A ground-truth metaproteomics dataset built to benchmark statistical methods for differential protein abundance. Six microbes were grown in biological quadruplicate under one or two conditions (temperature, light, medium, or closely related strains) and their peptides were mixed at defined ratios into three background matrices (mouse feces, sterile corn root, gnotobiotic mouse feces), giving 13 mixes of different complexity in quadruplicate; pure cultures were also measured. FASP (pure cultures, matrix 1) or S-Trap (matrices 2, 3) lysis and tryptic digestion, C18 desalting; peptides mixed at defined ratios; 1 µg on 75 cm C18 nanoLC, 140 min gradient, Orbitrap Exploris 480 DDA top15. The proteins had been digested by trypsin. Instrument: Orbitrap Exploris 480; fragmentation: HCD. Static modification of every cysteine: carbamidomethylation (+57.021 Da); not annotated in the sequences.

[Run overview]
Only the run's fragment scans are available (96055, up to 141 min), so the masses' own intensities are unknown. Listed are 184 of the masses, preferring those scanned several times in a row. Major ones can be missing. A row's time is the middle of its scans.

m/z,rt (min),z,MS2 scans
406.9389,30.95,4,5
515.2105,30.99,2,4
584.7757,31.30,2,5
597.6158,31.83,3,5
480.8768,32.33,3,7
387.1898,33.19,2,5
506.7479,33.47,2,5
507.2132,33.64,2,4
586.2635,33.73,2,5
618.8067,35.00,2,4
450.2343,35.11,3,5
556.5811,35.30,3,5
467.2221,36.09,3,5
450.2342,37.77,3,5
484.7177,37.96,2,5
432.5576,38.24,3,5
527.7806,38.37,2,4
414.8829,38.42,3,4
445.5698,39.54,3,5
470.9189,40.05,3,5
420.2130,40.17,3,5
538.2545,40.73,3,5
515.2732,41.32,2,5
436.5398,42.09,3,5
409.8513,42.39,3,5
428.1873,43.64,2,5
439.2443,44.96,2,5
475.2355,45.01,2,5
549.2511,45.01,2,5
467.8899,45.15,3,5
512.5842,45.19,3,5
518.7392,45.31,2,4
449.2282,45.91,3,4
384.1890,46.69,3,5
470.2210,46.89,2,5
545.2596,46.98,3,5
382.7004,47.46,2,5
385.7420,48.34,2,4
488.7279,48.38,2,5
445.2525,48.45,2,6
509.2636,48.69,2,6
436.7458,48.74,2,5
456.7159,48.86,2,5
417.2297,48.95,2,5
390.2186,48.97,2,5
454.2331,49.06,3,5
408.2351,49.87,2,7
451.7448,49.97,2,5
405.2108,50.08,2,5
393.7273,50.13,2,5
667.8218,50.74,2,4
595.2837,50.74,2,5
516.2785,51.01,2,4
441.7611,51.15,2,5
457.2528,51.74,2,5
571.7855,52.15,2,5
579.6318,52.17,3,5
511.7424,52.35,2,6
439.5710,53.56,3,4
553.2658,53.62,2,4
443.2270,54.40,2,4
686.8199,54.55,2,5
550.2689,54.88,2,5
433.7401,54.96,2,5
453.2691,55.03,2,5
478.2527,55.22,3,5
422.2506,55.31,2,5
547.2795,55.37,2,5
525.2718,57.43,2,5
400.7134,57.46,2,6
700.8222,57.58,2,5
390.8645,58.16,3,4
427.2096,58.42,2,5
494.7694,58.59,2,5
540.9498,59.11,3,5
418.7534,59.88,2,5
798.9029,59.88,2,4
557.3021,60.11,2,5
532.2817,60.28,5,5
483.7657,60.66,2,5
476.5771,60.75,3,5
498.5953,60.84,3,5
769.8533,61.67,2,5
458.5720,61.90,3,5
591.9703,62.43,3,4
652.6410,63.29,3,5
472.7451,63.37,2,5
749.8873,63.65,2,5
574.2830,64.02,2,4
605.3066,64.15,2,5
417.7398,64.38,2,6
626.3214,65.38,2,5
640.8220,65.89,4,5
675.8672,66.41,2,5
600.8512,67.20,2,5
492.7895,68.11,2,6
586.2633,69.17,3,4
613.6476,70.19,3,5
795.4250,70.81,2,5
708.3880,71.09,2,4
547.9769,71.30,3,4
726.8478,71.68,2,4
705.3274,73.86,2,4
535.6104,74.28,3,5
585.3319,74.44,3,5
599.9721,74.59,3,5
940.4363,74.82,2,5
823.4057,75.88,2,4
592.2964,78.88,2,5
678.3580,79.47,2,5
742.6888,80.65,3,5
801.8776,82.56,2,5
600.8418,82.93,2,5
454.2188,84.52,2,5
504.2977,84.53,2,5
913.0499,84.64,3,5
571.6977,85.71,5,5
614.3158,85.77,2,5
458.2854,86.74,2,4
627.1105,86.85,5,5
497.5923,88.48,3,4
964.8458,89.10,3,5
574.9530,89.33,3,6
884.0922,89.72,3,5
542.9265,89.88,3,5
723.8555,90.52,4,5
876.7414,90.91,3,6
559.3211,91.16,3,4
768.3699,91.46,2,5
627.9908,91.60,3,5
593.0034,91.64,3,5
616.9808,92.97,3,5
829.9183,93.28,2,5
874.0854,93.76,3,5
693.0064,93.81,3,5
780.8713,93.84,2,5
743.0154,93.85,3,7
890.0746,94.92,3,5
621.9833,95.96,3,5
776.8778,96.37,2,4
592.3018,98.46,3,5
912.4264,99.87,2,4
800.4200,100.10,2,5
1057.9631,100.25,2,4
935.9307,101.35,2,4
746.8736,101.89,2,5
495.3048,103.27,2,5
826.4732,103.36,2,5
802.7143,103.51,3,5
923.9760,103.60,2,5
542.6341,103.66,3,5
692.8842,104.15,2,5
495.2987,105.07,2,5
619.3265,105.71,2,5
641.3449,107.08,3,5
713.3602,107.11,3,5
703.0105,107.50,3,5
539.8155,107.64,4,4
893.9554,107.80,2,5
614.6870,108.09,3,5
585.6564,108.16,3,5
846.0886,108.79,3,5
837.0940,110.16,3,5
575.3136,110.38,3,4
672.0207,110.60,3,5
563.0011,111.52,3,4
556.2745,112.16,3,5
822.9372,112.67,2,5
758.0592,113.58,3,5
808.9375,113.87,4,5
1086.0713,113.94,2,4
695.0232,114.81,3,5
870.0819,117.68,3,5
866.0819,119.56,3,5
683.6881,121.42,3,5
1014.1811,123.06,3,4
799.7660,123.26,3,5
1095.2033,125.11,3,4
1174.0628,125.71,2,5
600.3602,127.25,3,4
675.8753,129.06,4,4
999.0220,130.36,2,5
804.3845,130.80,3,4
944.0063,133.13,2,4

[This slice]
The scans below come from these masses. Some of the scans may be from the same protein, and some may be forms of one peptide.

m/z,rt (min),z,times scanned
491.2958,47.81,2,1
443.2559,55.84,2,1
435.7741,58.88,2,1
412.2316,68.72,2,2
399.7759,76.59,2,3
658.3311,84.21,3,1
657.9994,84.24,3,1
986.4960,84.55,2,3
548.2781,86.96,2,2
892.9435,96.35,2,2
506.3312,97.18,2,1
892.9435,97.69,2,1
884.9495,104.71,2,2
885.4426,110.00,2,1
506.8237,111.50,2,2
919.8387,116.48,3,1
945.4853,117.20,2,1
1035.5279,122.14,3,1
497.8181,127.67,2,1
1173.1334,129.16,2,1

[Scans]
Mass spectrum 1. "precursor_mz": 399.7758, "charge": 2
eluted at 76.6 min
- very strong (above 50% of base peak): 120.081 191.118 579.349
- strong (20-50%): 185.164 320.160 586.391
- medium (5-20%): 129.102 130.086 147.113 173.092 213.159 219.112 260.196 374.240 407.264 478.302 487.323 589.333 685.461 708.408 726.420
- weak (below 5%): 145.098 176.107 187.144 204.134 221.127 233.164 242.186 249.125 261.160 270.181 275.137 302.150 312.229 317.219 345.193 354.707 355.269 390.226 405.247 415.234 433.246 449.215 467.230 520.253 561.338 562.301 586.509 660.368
Shortlist:
#1 IVVIGLGK (0.99)
From: Probable cytosol aminopeptidase (pepA, Q1MIZ4, Rhizobium johnstonii)
Assignments: 147.113 y1; 204.134 y2; 317.219 y3; 374.240 y4; 487.323 y5; 586.391 y6; 685.461 y7; 213.159 b2; 312.229 b3; 129.102 y1-H2O; 130.086 y1-NH3; 185.164 a2; 270.181 internal VIG
Probable second peptide in the scan: AFTAFLK, 2+, precursor 399.23. Ions: 219.112 b2; 260.196 y2; 320.160 b3; 407.264 y3; 478.302 y4; 579.349 y5; 726.420 y6

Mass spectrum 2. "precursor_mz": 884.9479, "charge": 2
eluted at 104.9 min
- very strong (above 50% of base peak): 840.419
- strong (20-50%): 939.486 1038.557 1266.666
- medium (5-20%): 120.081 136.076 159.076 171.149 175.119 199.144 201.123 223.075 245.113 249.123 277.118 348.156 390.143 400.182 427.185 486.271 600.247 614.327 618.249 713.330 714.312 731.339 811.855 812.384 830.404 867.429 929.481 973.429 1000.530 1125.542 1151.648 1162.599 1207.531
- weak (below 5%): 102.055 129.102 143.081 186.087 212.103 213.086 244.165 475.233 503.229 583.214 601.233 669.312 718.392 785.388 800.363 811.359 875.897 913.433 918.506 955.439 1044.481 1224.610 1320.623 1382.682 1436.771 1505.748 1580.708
Shortlist:
#1 SMNGLDIVVPEGAPVDR (0.99)
From: Probable cytosol aminopeptidase (pepA, Q1MIZ4, Rhizobium johnstonii)
Assignments: 175.119 y1; 486.271 y4; 614.327 y6; 840.419 y8; 939.486 y9; 1038.557 y10; 1151.648 y11; 1266.666 y12; 1436.771 y14; 390.143 b4; 503.229 b5; 618.249 b6; 731.339 b7; 830.404 b8; 929.481 b9; 600.247 b6-H2O; 601.233 b6-NH3; 713.330 b7-H2O; 714.312 b7-NH3; 475.233 a5; 171.149 internal VV-CO; 199.144 internal VV; 400.182 internal NGLD; 102.055 imm(E)

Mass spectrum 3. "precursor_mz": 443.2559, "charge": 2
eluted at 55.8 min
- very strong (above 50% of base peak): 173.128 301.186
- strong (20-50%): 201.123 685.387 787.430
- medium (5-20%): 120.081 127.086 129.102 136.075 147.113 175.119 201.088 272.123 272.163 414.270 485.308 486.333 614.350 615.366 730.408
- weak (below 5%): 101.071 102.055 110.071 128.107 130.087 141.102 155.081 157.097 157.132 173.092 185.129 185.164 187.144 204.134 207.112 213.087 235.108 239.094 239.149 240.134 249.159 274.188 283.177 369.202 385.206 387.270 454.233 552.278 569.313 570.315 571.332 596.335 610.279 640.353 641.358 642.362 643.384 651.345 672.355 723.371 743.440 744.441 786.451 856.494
Shortlist:
#1 SLAEALPGK (0.99)
From: Phosphopantetheine adenylyltransferase (coaD, Q1MGM6, Rhizobium johnstonii)
Assignments: 147.113 y1; 204.134 y2; 301.186 y3; 414.270 y4; 485.308 y5; 614.350 y6; 685.387 y7; 201.123 b2; 272.163 b3; 129.102 y1-H2O; 130.087 y1-NH3; 283.177 y3-H2O; 596.335 y6-H2O; 454.233 b5-H2O; 173.128 a2; 127.086 internal PG-CO; 155.081 internal PG; 157.132 internal LA-CO; 173.092 internal AE-CO; 185.129 internal LA; 201.088 internal AE; 385.206 internal LAEA; 102.055 imm(E)
Probable second peptide in the scan: VGDEVLVR, 2+, precursor 443.75. Ions: 157.097 b2; 175.119 y1; 272.123 b3; 274.188 y2; 387.270 y3; 730.408 y6; 787.430 y7

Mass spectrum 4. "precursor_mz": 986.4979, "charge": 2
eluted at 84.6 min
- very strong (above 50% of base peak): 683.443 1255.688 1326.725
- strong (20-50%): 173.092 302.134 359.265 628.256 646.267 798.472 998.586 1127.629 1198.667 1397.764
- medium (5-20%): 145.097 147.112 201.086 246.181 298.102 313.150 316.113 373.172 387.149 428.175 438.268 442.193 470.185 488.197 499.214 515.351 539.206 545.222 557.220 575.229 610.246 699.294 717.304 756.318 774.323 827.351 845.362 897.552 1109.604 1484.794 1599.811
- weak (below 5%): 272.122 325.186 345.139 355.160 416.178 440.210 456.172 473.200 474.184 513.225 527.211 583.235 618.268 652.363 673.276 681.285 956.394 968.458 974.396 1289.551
Shortlist:
#1 TAEADSAAGAETVDPAGVIVK (0.99)
From: Probable cytosol aminopeptidase (pepA, Q1MIZ4, Rhizobium johnstonii)
Assignments: 147.112 y1; 246.181 y2; 359.265 y3; 515.351 y5; 683.443 y7; 798.472 y8; 998.586 y10; 1127.629 y11; 1198.667 y12; 1255.688 y13; 1326.725 y14; 1397.764 y15; 1484.794 y16; 1599.811 y17; 173.092 b2; 302.134 b3; 373.172 b4; 488.197 b5; 575.229 b6; 646.267 b7; 717.304 b8; 774.323 b9; 845.362 b10; 974.396 b11; 1289.551 b14; 355.160 b4-H2O; 470.185 b5-H2O; 557.220 b6-H2O; 628.256 b7-H2O; 699.294 b8-H2O; 756.318 b9-H2O; 827.351 b10-H2O; 956.394 b11-H2O; 145.097 a2; 618.268 a7; 201.086 internal AE; 272.122 internal AEA; 298.102 internal EAD-H2O; 316.113 internal EAD; 325.186 internal PAGV; 345.139 internal ADSA; 387.149 internal AEAD; 438.268 internal PAGVI

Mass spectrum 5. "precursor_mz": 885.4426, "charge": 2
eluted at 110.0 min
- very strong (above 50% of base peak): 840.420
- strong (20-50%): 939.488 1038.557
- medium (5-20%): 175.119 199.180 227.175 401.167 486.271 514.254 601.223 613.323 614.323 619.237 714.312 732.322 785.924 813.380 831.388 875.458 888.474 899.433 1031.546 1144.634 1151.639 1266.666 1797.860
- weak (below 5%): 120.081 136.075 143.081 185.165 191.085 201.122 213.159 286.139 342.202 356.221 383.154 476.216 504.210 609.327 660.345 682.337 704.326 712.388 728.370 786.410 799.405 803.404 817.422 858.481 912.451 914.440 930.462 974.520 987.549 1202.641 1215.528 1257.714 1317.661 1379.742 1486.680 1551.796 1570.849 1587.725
Compared with scan 2, this peptide measures about 0.99 Da heavier. The peaks in common include scan 2's y1, y4, y6, y8, y9, y10, y11 and y12. Moved by the same mass: scan 2's b5 to 504.210, b6 to 619.237, b7 to 732.322, b8 to 831.388, b9 to 930.462.
Shortlist:
#1 SMN[+0.9840]GLDIVVPEGAPVDR (0.98)
From: Probable cytosol aminopeptidase (pepA, Q1MIZ4, Rhizobium johnstonii)
Assignments: 175.119 y1; 486.271 y4; 614.323 y6; 840.420 y8; 939.488 y9; 1038.557 y10; 1151.639 y11; 1266.666 y12; 1379.742 y13; 1551.796 y15; 504.210 b5; 619.237 b6; 732.322 b7; 831.388 b8; 930.462 b9; 601.223 b6-H2O; 714.312 b7-H2O; 813.380 b8-H2O; 912.451 b9-H2O; 191.085 a2; 476.216 a5; 704.326 a7; 185.165 internal IV-CO; 213.159 internal IV; 286.139 internal N[+0.9840]GL; 342.202 internal LDI; 401.167 internal N[+0.9840]GLD

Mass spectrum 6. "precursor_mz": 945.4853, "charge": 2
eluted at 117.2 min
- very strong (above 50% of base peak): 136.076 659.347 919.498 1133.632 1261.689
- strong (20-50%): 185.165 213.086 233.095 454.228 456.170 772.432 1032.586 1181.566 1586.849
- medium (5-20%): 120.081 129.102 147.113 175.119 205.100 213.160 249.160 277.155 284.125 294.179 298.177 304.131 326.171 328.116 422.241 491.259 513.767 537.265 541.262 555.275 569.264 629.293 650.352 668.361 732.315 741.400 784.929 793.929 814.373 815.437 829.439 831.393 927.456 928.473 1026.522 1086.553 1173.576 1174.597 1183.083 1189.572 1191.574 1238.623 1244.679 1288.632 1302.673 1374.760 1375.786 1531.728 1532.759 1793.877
Shortlist:
#1 TMAPDIQTIFLPAGTASR (0.45)
#2 TMAPDLQTIFLPAGTASR (0.45)
Mass alone cannot separate the I and L versions.
From: Phosphopantetheine adenylyltransferase (coaD, Q1MGM6, Rhizobium johnstonii)
Assignments under the best match: 175.119 y1; 491.259 y5; 659.347 y7; 772.432 y8; 919.498 y9; 1032.586 y10; 1133.632 y11; 1261.689 y12; 1374.760 y13; 1586.849 y15; 793.929 y15^2+; 829.439 y16^2+; 233.095 b2; 304.131 b3; 629.293 b6; 784.929 y15-H2O^2+; 205.100 a2; 213.086 internal PD; 284.125 internal APD; 326.171 internal PDI; 454.228 internal PDIQ; 555.275 internal PDIQT; 668.361 internal PDIQTI; 120.081 imm(F)

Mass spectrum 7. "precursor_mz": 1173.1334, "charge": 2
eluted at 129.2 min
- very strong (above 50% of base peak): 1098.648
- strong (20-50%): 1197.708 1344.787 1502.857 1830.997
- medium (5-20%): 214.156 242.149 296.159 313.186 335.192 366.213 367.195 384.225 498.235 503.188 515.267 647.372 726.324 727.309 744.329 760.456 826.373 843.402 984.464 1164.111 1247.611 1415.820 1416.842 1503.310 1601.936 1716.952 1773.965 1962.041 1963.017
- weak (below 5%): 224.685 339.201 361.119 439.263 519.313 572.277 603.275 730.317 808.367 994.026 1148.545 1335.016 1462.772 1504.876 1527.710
Shortlist:
#1 QIAAMGGDVSAFVPAAVLQALTSK (0.99)
From: Phosphopantetheine adenylyltransferase (coaD, Q1MGM6, Rhizobium johnstonii)
Assignments: 335.192 y3; 519.313 y5; 647.372 y6; 760.456 y7; 1098.648 y11; 1197.708 y12; 1344.787 y13; 1415.820 y14; 1502.857 y15; 1601.936 y16; 1716.952 y17; 1773.965 y18; 1830.997 y19; 1962.041 y20; 242.149 b2; 313.186 b3; 384.225 b4; 515.267 b5; 572.277 b6; 744.329 b8; 843.402 b9; 1148.545 b12; 1247.611 b13; 296.159 b3-NH3; 366.213 b4-H2O; 367.195 b4-NH3; 498.235 b5-NH3; 726.324 b8-H2O; 727.309 b8-NH3; 826.373 b9-NH3; 214.156 a2; 1164.111 precursor-H2O^2+; 339.201 internal VPAA; 361.119 internal MGGD

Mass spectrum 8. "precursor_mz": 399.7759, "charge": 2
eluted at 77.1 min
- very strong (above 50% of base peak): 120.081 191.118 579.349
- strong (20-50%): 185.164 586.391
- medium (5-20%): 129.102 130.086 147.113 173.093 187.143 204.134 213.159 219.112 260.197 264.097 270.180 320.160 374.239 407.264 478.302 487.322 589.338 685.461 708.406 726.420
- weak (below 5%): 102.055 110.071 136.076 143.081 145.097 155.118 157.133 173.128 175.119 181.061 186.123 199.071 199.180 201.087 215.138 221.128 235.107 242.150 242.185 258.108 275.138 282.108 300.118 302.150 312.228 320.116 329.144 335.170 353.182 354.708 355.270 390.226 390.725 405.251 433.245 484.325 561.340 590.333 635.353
Same precursor as scan 1 and at about the same time. Shared peaks include scan 1's b2, b3, y1, y2, y4, y5, y6 and y7.
Shortlist:
#1 IVVIGLGK (0.99)
From: Probable cytosol aminopeptidase (pepA, Q1MIZ4, Rhizobium johnstonii)
Assignments: 147.113 y1; 204.134 y2; 374.239 y4; 487.322 y5; 586.391 y6; 685.461 y7; 213.159 b2; 312.228 b3; 129.102 y1-H2O; 130.086 y1-NH3; 186.123 y2-H2O; 185.164 a2; 270.180 internal VIG
Probable second peptide in the scan: AFTAFLK, 2+, precursor 399.23. Ions: 219.112 b2; 260.197 y2; 320.160 b3; 407.264 y3; 478.302 y4; 579.349 y5; 726.420 y6

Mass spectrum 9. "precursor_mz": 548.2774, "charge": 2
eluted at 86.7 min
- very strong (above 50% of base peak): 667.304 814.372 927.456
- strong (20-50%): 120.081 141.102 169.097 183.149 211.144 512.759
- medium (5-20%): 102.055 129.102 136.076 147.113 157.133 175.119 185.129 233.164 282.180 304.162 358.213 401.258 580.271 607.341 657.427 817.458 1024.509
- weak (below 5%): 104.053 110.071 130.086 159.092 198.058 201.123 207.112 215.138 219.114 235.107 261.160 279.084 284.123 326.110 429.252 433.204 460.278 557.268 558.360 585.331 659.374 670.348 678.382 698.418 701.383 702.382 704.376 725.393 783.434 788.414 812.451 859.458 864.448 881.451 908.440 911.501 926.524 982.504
Shortlist:
#1 APLFSFEER (0.99)
From: Phosphopantetheine adenylyltransferase (coaD, Q1MGM6, Rhizobium johnstonii)
Assignments: 175.119 y1; 304.162 y2; 433.204 y3; 580.271 y4; 667.304 y5; 814.372 y6; 927.456 y7; 1024.509 y8; 512.759 y8^2+; 169.097 b2; 282.180 b3; 429.252 b4; 141.102 a2; 401.258 a4; 183.149 internal PL-CO; 207.112 internal FS-CO; 211.144 internal PL; 233.164 internal LF-CO; 235.107 internal FS; 261.160 internal LF; 358.213 internal PLF; 102.055 imm(E); 120.081 imm(F)

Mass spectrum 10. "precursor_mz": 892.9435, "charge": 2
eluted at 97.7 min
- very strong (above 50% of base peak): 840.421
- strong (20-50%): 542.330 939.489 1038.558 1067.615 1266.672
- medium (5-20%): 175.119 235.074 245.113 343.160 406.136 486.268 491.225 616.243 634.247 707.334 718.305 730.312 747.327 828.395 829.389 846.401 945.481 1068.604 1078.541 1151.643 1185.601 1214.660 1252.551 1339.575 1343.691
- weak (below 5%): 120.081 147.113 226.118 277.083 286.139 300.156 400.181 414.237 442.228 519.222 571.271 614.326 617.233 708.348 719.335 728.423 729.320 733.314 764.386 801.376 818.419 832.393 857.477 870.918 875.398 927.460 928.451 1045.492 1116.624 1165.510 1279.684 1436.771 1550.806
Relative to scan 2, the neutral mass is about 15.99 Da heavier. Recurring here: that scan's y4, y6, y8, y9, y10, y11, y12 and y14. Moved by the same mass: that scan's b4 to 406.136, b5 to 519.222, b6 to 634.247, b7 to 747.327, b8 to 846.401.
Shortlist:
#1 SM[+15.9949]NGLDIVVPEGAPVDR (0.99)
From: Probable cytosol aminopeptidase (pepA, Q1MIZ4, Rhizobium johnstonii)
Assignments: 175.119 y1; 486.268 y4; 614.326 y6; 840.421 y8; 939.489 y9; 1038.558 y10; 1151.643 y11; 1266.672 y12; 1436.771 y14; 1550.806 y15; 235.074 b2; 406.136 b4; 519.222 b5; 634.247 b6; 747.327 b7; 846.401 b8; 945.481 b9; 616.243 b6-H2O; 729.320 b7-H2O; 730.312 b7-NH3; 828.395 b8-H2O; 927.460 b9-H2O; 928.451 b9-NH3; 491.225 a5; 719.335 a7; 226.118 internal GAP; 400.181 internal NGLD
Probable second peptide in the scan: GDLGVEM[+15.9949]PLESVPGIQK, 2+, precursor 892.95. Ions: 147.113 y1; 286.139 b3; 343.160 b4; 442.228 b5; 542.330 y5; 571.271 b6; 718.305 b7; 857.477 y8; 1067.615 y10; 1343.691 y12

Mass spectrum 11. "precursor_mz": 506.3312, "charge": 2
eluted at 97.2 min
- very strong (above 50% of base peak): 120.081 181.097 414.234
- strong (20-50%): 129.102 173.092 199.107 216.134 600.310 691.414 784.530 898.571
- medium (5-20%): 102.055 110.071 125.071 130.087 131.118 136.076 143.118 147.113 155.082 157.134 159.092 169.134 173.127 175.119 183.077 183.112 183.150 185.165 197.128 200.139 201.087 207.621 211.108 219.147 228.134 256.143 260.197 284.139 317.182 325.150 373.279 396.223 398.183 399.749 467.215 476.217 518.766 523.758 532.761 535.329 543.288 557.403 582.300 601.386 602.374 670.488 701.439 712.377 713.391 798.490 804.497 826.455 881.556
Shortlist:
#1 LNGGLAILLK (0.99)
From: Probable cytosol aminopeptidase (pepA, Q1MIZ4, Rhizobium johnstonii)
Assignments: 147.113 y1; 260.197 y2; 373.279 y3; 557.403 y5; 670.488 y6; 784.530 y8; 898.571 y9; 228.134 b2; 129.102 y1-H2O; 130.087 y1-NH3; 211.108 b2-NH3; 325.150 b4-NH3; 200.139 a2
Probable second peptide in the scan: LPPGGIVGIIGPNGAGK, 3+, precursor 506.30. Ions: 543.288 y6; 600.310 y7; 691.414 b8; 713.391 y8; 804.497 b9

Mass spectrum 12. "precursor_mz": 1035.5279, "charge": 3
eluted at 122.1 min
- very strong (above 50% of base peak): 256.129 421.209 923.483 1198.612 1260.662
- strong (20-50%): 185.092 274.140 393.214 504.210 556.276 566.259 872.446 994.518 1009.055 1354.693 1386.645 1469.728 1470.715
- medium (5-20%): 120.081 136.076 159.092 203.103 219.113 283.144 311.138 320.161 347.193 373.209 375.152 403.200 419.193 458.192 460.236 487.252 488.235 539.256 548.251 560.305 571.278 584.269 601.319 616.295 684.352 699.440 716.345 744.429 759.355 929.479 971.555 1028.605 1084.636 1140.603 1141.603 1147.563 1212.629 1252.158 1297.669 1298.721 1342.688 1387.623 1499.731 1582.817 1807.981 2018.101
Shortlist:
#1 TTAFYPGSFDPITN[+0.9840]GHVDVLVQALNVAEK (0.70)
#2 TTAFYPGSFDPITNGHVDVLVQALNVAEK with an M+1 precursor (0.20)
The 1 Da shift has two readings: isotope or deamidation.
From: Phosphopantetheine adenylyltransferase (coaD, Q1MGM6, Rhizobium johnstonii)
Assignments under the best match: 347.193 y3; 560.305 y5; 744.429 y7; 971.555 y9; 1084.636 y10; 1298.721 y12; 1807.981 y17; 2018.101 y19; 1140.603 y21^2+; 1212.629 y23^2+; 1342.688 y25^2+; 203.103 b2; 274.140 b3; 421.209 b4; 584.269 b5; 1252.158 y24-H2O^2+; 185.092 b2-H2O; 256.129 b3-H2O; 403.200 b4-H2O; 566.259 b5-H2O; 1470.715 b28-H2O^2+; 393.214 a4; 556.276 a5; 320.161 internal TAF; 504.210 internal PGSFD; 120.081 imm(F); 136.076 imm(Y)

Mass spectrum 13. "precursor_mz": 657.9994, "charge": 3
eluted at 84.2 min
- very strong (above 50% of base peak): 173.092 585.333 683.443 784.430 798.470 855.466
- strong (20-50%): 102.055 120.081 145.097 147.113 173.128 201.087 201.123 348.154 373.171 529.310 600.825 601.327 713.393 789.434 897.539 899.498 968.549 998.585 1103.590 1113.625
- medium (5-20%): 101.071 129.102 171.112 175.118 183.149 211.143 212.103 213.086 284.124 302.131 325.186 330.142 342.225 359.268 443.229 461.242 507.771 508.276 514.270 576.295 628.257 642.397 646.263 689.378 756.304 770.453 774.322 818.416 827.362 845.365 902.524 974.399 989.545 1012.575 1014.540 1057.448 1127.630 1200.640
Same neutral mass as scan 4, in a different charge state and at about the same time. Recurring here: that scan's b10, b11, y1, y3, y7, y8, y10 and y11.
Shortlist:
#1 TAEADSAAGAETVDPAGVIVK (0.99)
From: Probable cytosol aminopeptidase (pepA, Q1MIZ4, Rhizobium johnstonii)
Assignments: 147.113 y1; 359.268 y3; 683.443 y7; 342.225 y7^2+; 798.470 y8; 897.539 y9; 998.585 y10; 1127.630 y11; 173.092 b2; 302.131 b3; 373.171 b4; 646.263 b7; 774.322 b9; 845.365 b10; 974.399 b11; 129.102 y1-H2O; 284.124 b3-H2O; 628.257 b7-H2O; 1057.448 b12-H2O; 145.097 a2; 325.186 internal PAGV; 102.055 imm(E)
Probable second peptide in the scan: EAFLAAQPELAR, 2+, precursor 658.35. Ions: 175.118 y1; 201.087 b2; 348.154 b3; 461.242 b4; 585.333 y5; 713.393 y6; 784.430 y7; 855.466 y8; 968.549 y9

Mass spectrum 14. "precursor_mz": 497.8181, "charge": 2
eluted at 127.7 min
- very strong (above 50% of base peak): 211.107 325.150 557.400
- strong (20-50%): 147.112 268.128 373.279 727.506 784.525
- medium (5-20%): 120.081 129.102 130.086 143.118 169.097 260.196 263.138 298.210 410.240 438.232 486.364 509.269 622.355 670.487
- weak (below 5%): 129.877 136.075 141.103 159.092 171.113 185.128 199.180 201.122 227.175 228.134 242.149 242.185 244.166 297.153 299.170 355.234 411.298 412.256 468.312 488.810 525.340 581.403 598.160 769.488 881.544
Against scan 11, the neutral mass is about 17.03 Da lighter. The peaks in common include that scan's y1, y2, y3, y5, y6 and y8. Shifted by that mass: that scan's b2 to 211.107, y9 to 881.544.
Shortlist:
#1 LN[-17.0265]GGLAILLK (0.75)
#2 other (0.25)
From: Probable cytosol aminopeptidase (pepA, Q1MIZ4, Rhizobium johnstonii), if the peptide is right
Assignments: 147.112 y1; 260.196 y2; 373.279 y3; 486.364 y4; 557.400 y5; 670.487 y6; 727.506 y7; 784.525 y8; 881.544 y9; 211.107 b2; 268.128 b3; 325.150 b4; 438.232 b5; 509.269 b6; 622.355 b7; 129.102 y1-H2O; 130.086 y1-NH3; 242.185 y2-H2O; 297.153 a4; 410.240 a5; 488.810 precursor-H2O^2+; 143.118 internal GL-CO; 171.113 internal GL; 185.128 internal LA; 199.180 internal IL-CO; 227.175 internal IL; 228.134 internal GGL; 242.149 internal GLA; 298.210 internal LAI; 299.170 internal GGLA; 355.234 internal GLAI; 411.298 internal LAIL

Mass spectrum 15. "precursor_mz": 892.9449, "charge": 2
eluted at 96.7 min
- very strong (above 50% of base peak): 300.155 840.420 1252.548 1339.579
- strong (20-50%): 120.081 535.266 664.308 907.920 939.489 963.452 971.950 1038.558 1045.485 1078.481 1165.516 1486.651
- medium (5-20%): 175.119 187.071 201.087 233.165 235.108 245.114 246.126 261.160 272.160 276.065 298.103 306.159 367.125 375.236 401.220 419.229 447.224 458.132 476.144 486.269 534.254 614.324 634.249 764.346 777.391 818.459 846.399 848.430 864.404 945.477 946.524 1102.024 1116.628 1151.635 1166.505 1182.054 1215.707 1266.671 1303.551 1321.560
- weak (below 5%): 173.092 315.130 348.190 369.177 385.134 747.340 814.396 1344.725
The same precursor as scan 10. Shared peaks include scan 10's y1, y4, y6, y8, y9, y10, y11 and y12.
Shortlist:
#1 SM[+15.9949]NGLDIVVPEGAPVDR (0.99)
From: Probable cytosol aminopeptidase (pepA, Q1MIZ4, Rhizobium johnstonii)
Assignments: 175.119 y1; 486.269 y4; 614.324 y6; 840.420 y8; 939.489 y9; 1038.558 y10; 1151.635 y11; 1266.671 y12; 634.249 b6; 747.340 b7; 846.399 b8; 945.477 b9
Probable second peptide in the scan: ADLFSSSDDALECTVR, 2+, precursor 893.40. Ions: 187.071 b2; 300.155 b3; 375.236 y3; 447.224 b4; 534.254 b5; 535.266 y4; 664.308 y5; 777.391 y6; 848.430 y7; 963.452 y8; 1078.481 y9; 1165.516 y10; 1252.548 y11; 1339.579 y12; 1486.651 y13

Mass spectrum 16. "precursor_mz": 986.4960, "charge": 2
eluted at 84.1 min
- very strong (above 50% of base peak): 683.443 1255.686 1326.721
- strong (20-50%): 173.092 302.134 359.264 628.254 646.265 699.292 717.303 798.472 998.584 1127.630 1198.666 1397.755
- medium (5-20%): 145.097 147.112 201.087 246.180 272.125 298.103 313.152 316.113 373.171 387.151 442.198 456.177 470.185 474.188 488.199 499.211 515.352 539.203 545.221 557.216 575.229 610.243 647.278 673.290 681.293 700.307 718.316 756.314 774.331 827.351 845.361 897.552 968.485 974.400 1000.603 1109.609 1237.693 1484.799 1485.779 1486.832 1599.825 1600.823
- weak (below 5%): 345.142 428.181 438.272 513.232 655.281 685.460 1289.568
Same neutral mass as scan 13, in a different charge state and at about the same time. The peaks in common include scan 13's b10, b11, y1, y3, y7, y8, y10 and y11.
Shortlist:
#1 TAEADSAAGAETVDPAGVIVK (0.99)
From: Probable cytosol aminopeptidase (pepA, Q1MIZ4, Rhizobium johnstonii)
Assignments: 147.112 y1; 246.180 y2; 359.264 y3; 515.352 y5; 683.443 y7; 798.472 y8; 998.584 y10; 1127.630 y11; 1198.666 y12; 1255.686 y13; 1326.721 y14; 1397.755 y15; 1484.799 y16; 1599.825 y17; 173.092 b2; 302.134 b3; 373.171 b4; 488.199 b5; 575.229 b6; 646.265 b7; 717.303 b8; 774.331 b9; 845.361 b10; 974.400 b11; 1109.609 y11-H2O; 470.185 b5-H2O; 557.216 b6-H2O; 628.254 b7-H2O; 699.292 b8-H2O; 756.314 b9-H2O; 827.351 b10-H2O; 145.097 a2; 201.087 internal AE; 272.125 internal AEA; 298.103 internal EAD-H2O; 316.113 internal EAD; 345.142 internal ADSA; 387.151 internal AEAD; 438.272 internal PAGVI; 1600.823 y17 M+1

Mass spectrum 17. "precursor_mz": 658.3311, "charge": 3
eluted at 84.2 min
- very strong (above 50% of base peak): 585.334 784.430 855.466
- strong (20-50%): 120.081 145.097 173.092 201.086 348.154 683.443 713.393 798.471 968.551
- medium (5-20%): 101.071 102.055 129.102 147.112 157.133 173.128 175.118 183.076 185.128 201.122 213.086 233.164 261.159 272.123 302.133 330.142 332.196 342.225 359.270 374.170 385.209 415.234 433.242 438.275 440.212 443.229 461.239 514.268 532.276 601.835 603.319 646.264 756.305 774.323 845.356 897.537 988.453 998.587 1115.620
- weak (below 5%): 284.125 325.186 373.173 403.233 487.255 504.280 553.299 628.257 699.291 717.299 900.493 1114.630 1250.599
Shortlist:
#1 TAEADSAAGAETVDPAGVIVK with an M+1 precursor (0.99)
From: Probable cytosol aminopeptidase (pepA, Q1MIZ4, Rhizobium johnstonii)
Assignments: 147.112 y1; 683.443 y7; 342.225 y7^2+; 798.471 y8; 897.537 y9; 998.587 y10; 173.092 b2; 302.133 b3; 373.173 b4; 646.264 b7; 717.299 b8; 774.323 b9; 845.356 b10; 129.102 y1-H2O; 284.125 b3-H2O; 628.257 b7-H2O; 699.291 b8-H2O; 756.305 b9-H2O; 145.097 a2; 272.123 internal AEA; 325.186 internal PAGV; 102.055 imm(E)

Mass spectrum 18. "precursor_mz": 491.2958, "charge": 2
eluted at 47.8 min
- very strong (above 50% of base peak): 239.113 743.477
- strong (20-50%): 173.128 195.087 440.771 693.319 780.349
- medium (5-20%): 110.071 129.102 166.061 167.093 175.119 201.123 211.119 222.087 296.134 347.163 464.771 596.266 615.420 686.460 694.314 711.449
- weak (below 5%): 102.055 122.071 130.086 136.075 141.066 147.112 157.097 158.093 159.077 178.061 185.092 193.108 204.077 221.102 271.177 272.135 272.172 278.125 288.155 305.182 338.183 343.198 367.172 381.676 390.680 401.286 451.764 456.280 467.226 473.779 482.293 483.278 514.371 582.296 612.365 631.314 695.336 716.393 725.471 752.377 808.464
Shortlist:
#1 THGATLLIR (0.99)
From: Phosphopantetheine adenylyltransferase (coaD, Q1MGM6, Rhizobium johnstonii)
Assignments: 175.119 y1; 401.286 y3; 514.371 y4; 615.420 y5; 686.460 y6; 743.477 y7; 440.771 y8^2+; 239.113 b2; 296.134 b3; 367.172 b4; 158.093 y1-NH3; 271.177 y2-NH3; 725.471 y7-H2O; 221.102 b2-H2O; 278.125 b3-H2O; 211.119 a2; 482.293 precursor-H2O^2+; 167.093 internal HG-CO; 195.087 internal HG; 343.198 internal GATL; 110.071 imm(H)

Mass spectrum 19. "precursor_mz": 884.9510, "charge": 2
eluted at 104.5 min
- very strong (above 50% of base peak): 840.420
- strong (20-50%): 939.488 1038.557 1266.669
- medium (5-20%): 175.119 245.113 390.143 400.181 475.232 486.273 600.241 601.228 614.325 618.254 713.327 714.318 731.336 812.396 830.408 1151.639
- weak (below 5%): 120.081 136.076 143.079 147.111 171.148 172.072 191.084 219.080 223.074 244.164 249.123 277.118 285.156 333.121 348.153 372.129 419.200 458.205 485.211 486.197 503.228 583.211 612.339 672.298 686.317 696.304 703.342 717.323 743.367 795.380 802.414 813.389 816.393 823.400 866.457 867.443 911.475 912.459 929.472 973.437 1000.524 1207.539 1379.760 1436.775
Same precursor as scan 2 and at about the same time. The peaks in common include that scan's y1, y6, y8, y9, y10, y11, y12 and y14.
Shortlist:
#1 SMNGLDIVVPEGAPVDR (0.99)
From: Probable cytosol aminopeptidase (pepA, Q1MIZ4, Rhizobium johnstonii)
Assignments: 175.119 y1; 614.325 y6; 743.367 y7; 840.420 y8; 939.488 y9; 1038.557 y10; 1151.639 y11; 1266.669 y12; 1379.760 y13; 1436.775 y14; 219.080 b2; 333.121 b3; 390.143 b4; 503.228 b5; 618.254 b6; 731.336 b7; 830.408 b8; 929.472 b9; 823.400 y8-NH3; 372.129 b4-H2O; 486.197 b5-NH3; 600.241 b6-H2O; 601.228 b6-NH3; 713.327 b7-H2O; 714.318 b7-NH3; 812.396 b8-H2O; 191.084 a2; 475.232 a5; 703.342 a7; 802.414 a8; 172.072 internal NG; 285.156 internal NGL; 400.181 internal NGLD

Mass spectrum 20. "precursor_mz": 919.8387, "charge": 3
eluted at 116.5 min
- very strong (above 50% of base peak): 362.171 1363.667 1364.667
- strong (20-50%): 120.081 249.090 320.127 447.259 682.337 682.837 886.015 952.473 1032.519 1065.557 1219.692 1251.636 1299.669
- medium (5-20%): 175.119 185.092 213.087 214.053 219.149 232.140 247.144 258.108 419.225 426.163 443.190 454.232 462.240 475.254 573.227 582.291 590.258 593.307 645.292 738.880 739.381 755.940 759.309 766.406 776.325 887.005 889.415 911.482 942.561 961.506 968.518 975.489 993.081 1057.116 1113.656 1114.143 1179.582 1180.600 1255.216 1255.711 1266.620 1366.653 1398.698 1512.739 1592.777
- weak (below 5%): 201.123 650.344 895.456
Shortlist:
#1 TM[+15.9949]APDIQTIFLPAGTASRPITATLVR (0.60)
#2 TM[+15.9949]APDLQTIFLPAGTASRPITATLVR (0.30)
Mass alone cannot separate the I and L versions.
From: Phosphopantetheine adenylyltransferase (coaD, Q1MGM6, Rhizobium johnstonii)
Assignments under the best match: 175.119 y1; 755.940 y15^2+; 886.015 y17^2+; 942.561 y18^2+; 993.081 y19^2+; 1057.116 y20^2+; 1219.692 y23^2+; 1255.216 y24^2+; 249.090 b2; 320.127 b3; 645.292 b6; 185.092 b2-CH4SO; 1398.698 b13-NH3; 454.232 internal PDIQ; 120.081 imm(F); 1255.711 y24^2+ M+1
Probable second peptide in the scan: FVDLPSFGGPEVM[+15.9949]TIGR, 2+, precursor 919.47. Ions: 232.140 y2; 247.144 b2; 362.171 b3; 475.254 b4; 593.307 y5; 975.489 y9; 1032.519 y10; 1179.582 y11; 1266.620 y12; 1363.667 y13

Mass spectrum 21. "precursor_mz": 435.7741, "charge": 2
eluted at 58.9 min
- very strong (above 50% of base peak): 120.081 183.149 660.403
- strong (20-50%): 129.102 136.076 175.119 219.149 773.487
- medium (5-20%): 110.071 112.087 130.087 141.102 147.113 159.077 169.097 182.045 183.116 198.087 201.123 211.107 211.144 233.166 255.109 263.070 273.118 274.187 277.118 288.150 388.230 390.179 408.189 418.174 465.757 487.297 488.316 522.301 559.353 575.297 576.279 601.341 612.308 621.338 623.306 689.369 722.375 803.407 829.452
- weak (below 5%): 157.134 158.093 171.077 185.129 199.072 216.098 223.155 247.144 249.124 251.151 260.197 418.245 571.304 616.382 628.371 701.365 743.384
Shortlist:
#1 PITATLVR (0.99)
From: Phosphopantetheine adenylyltransferase (coaD, Q1MGM6, Rhizobium johnstonii)
Assignments: 175.119 y1; 274.187 y2; 488.316 y4; 559.353 y5; 660.403 y6; 773.487 y7; 211.144 b2; 158.093 y1-NH3; 183.149 a2; 112.087 imm(R-NH3)

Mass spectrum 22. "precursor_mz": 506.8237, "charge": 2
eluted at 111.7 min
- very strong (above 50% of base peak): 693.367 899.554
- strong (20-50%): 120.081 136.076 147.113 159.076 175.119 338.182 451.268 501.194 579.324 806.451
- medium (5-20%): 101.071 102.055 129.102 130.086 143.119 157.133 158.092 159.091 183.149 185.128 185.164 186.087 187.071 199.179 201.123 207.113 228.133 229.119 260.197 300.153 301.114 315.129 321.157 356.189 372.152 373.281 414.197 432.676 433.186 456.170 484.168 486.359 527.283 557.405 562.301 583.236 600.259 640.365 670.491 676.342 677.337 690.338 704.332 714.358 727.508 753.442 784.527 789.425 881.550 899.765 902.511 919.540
Against scan 11, the neutral mass is about 0.98 Da heavier. Recurring here: scan 11's y1, y2, y3, y5, y6 and y8. Shifted by that mass: that scan's b2 to 229.119, y9 to 899.554.
Shortlist:
#1 LN[+0.9840]GGLAILLK (0.99)
From: Probable cytosol aminopeptidase (pepA, Q1MIZ4, Rhizobium johnstonii)
Assignments: 147.113 y1; 260.197 y2; 373.281 y3; 486.359 y4; 557.405 y5; 670.491 y6; 727.508 y7; 784.527 y8; 899.554 y9; 229.119 b2; 527.283 b6; 640.365 b7; 753.442 b8; 129.102 y1-H2O; 130.086 y1-NH3; 201.123 a2; 228.133 internal GGL

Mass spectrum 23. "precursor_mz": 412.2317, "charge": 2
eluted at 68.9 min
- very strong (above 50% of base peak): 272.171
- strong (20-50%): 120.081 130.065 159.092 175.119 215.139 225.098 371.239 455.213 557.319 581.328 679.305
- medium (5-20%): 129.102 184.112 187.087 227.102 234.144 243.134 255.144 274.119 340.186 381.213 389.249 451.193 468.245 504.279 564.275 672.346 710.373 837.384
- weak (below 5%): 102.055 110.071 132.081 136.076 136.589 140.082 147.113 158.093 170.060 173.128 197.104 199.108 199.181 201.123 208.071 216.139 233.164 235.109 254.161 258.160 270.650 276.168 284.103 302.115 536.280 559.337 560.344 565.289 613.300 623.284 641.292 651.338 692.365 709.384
Shortlist:
#1 LEISFSK (0.99)
From: Probable cytosol aminopeptidase (pepA, Q1MIZ4, Rhizobium johnstonii)
Assignments: 147.113 y1; 234.144 y2; 381.213 y3; 468.245 y4; 581.328 y5; 710.373 y6; 243.134 b2; 129.102 y1-H2O; 692.365 y6-H2O; 215.139 a2; 102.055 imm(E); 120.081 imm(F)
Probable second peptide in the scan: SHPELDWVPR, 3+, precursor 412.54. Ions: 175.119 y1; 225.098 b2; 272.171 y2; 371.239 y3; 451.193 b4; 557.319 y4; 564.275 b5; 672.346 y5; 679.305 b6

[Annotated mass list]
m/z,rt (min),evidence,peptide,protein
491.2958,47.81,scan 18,THGATLLIR,coaD
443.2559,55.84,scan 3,SLAEALPGK,coaD
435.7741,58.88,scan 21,PITATLVR,coaD
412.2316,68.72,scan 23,LEISFSK,pepA
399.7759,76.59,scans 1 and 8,IVVIGLGK,pepA
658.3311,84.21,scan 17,TAEADSAAGAETVDPAGVIVK with an M+1 precursor,pepA
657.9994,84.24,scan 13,TAEADSAAGAETVDPAGVIVK,pepA
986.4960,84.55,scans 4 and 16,TAEADSAAGAETVDPAGVIVK,pepA
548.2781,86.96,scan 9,APLFSFEER,coaD
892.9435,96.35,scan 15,SM[+15.9949]NGLDIVVPEGAPVDR,pepA
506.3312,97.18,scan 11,LNGGLAILLK,pepA
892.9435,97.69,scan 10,SM[+15.9949]NGLDIVVPEGAPVDR,pepA
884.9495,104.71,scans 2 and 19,SMNGLDIVVPEGAPVDR,pepA
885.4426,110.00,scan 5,SMN[+0.9840]GLDIVVPEGAPVDR,pepA
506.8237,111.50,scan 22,LN[+0.9840]GGLAILLK,pepA
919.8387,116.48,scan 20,TM[+15.9949]APDIQTIFLPAGTASRPITATLVR (I or L uncertain),coaD
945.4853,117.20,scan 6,TMAPDIQTIFLPAGTASR (I or L uncertain),coaD
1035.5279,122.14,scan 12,TTAFYPGSFDPITN[+0.9840]GHVDVLVQALNVAEK (uncertain),coaD
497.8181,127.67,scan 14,LN[-17.0265]GGLAILLK (uncertain),"pepA, if the peptide is right"
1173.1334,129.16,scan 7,QIAAMGGDVSAFVPAAVLQALTSK,coaD

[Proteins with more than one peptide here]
- Scans 1, 2, 4, 5, 8, 10, 11, 13, 15, 16, 17, 19, 22 and 23: 5 peptides of Probable cytosol aminopeptidase (pepA, Q1MIZ4, Rhizobium johnstonii). These scans cover residues 5-11, 15-45 and 56-80 of its 496 residues. Scan 14 may belong here too.
- Scans 3, 6, 7, 9, 12, 18, 20 and 21: 8 peptides of Phosphopantetheine adenylyltransferase (coaD, Q1MGM6, Rhizobium johnstonii). These scans cover residues 2-30, 42-50, 57-65, 84-92 and 112-161 of its 164 residues.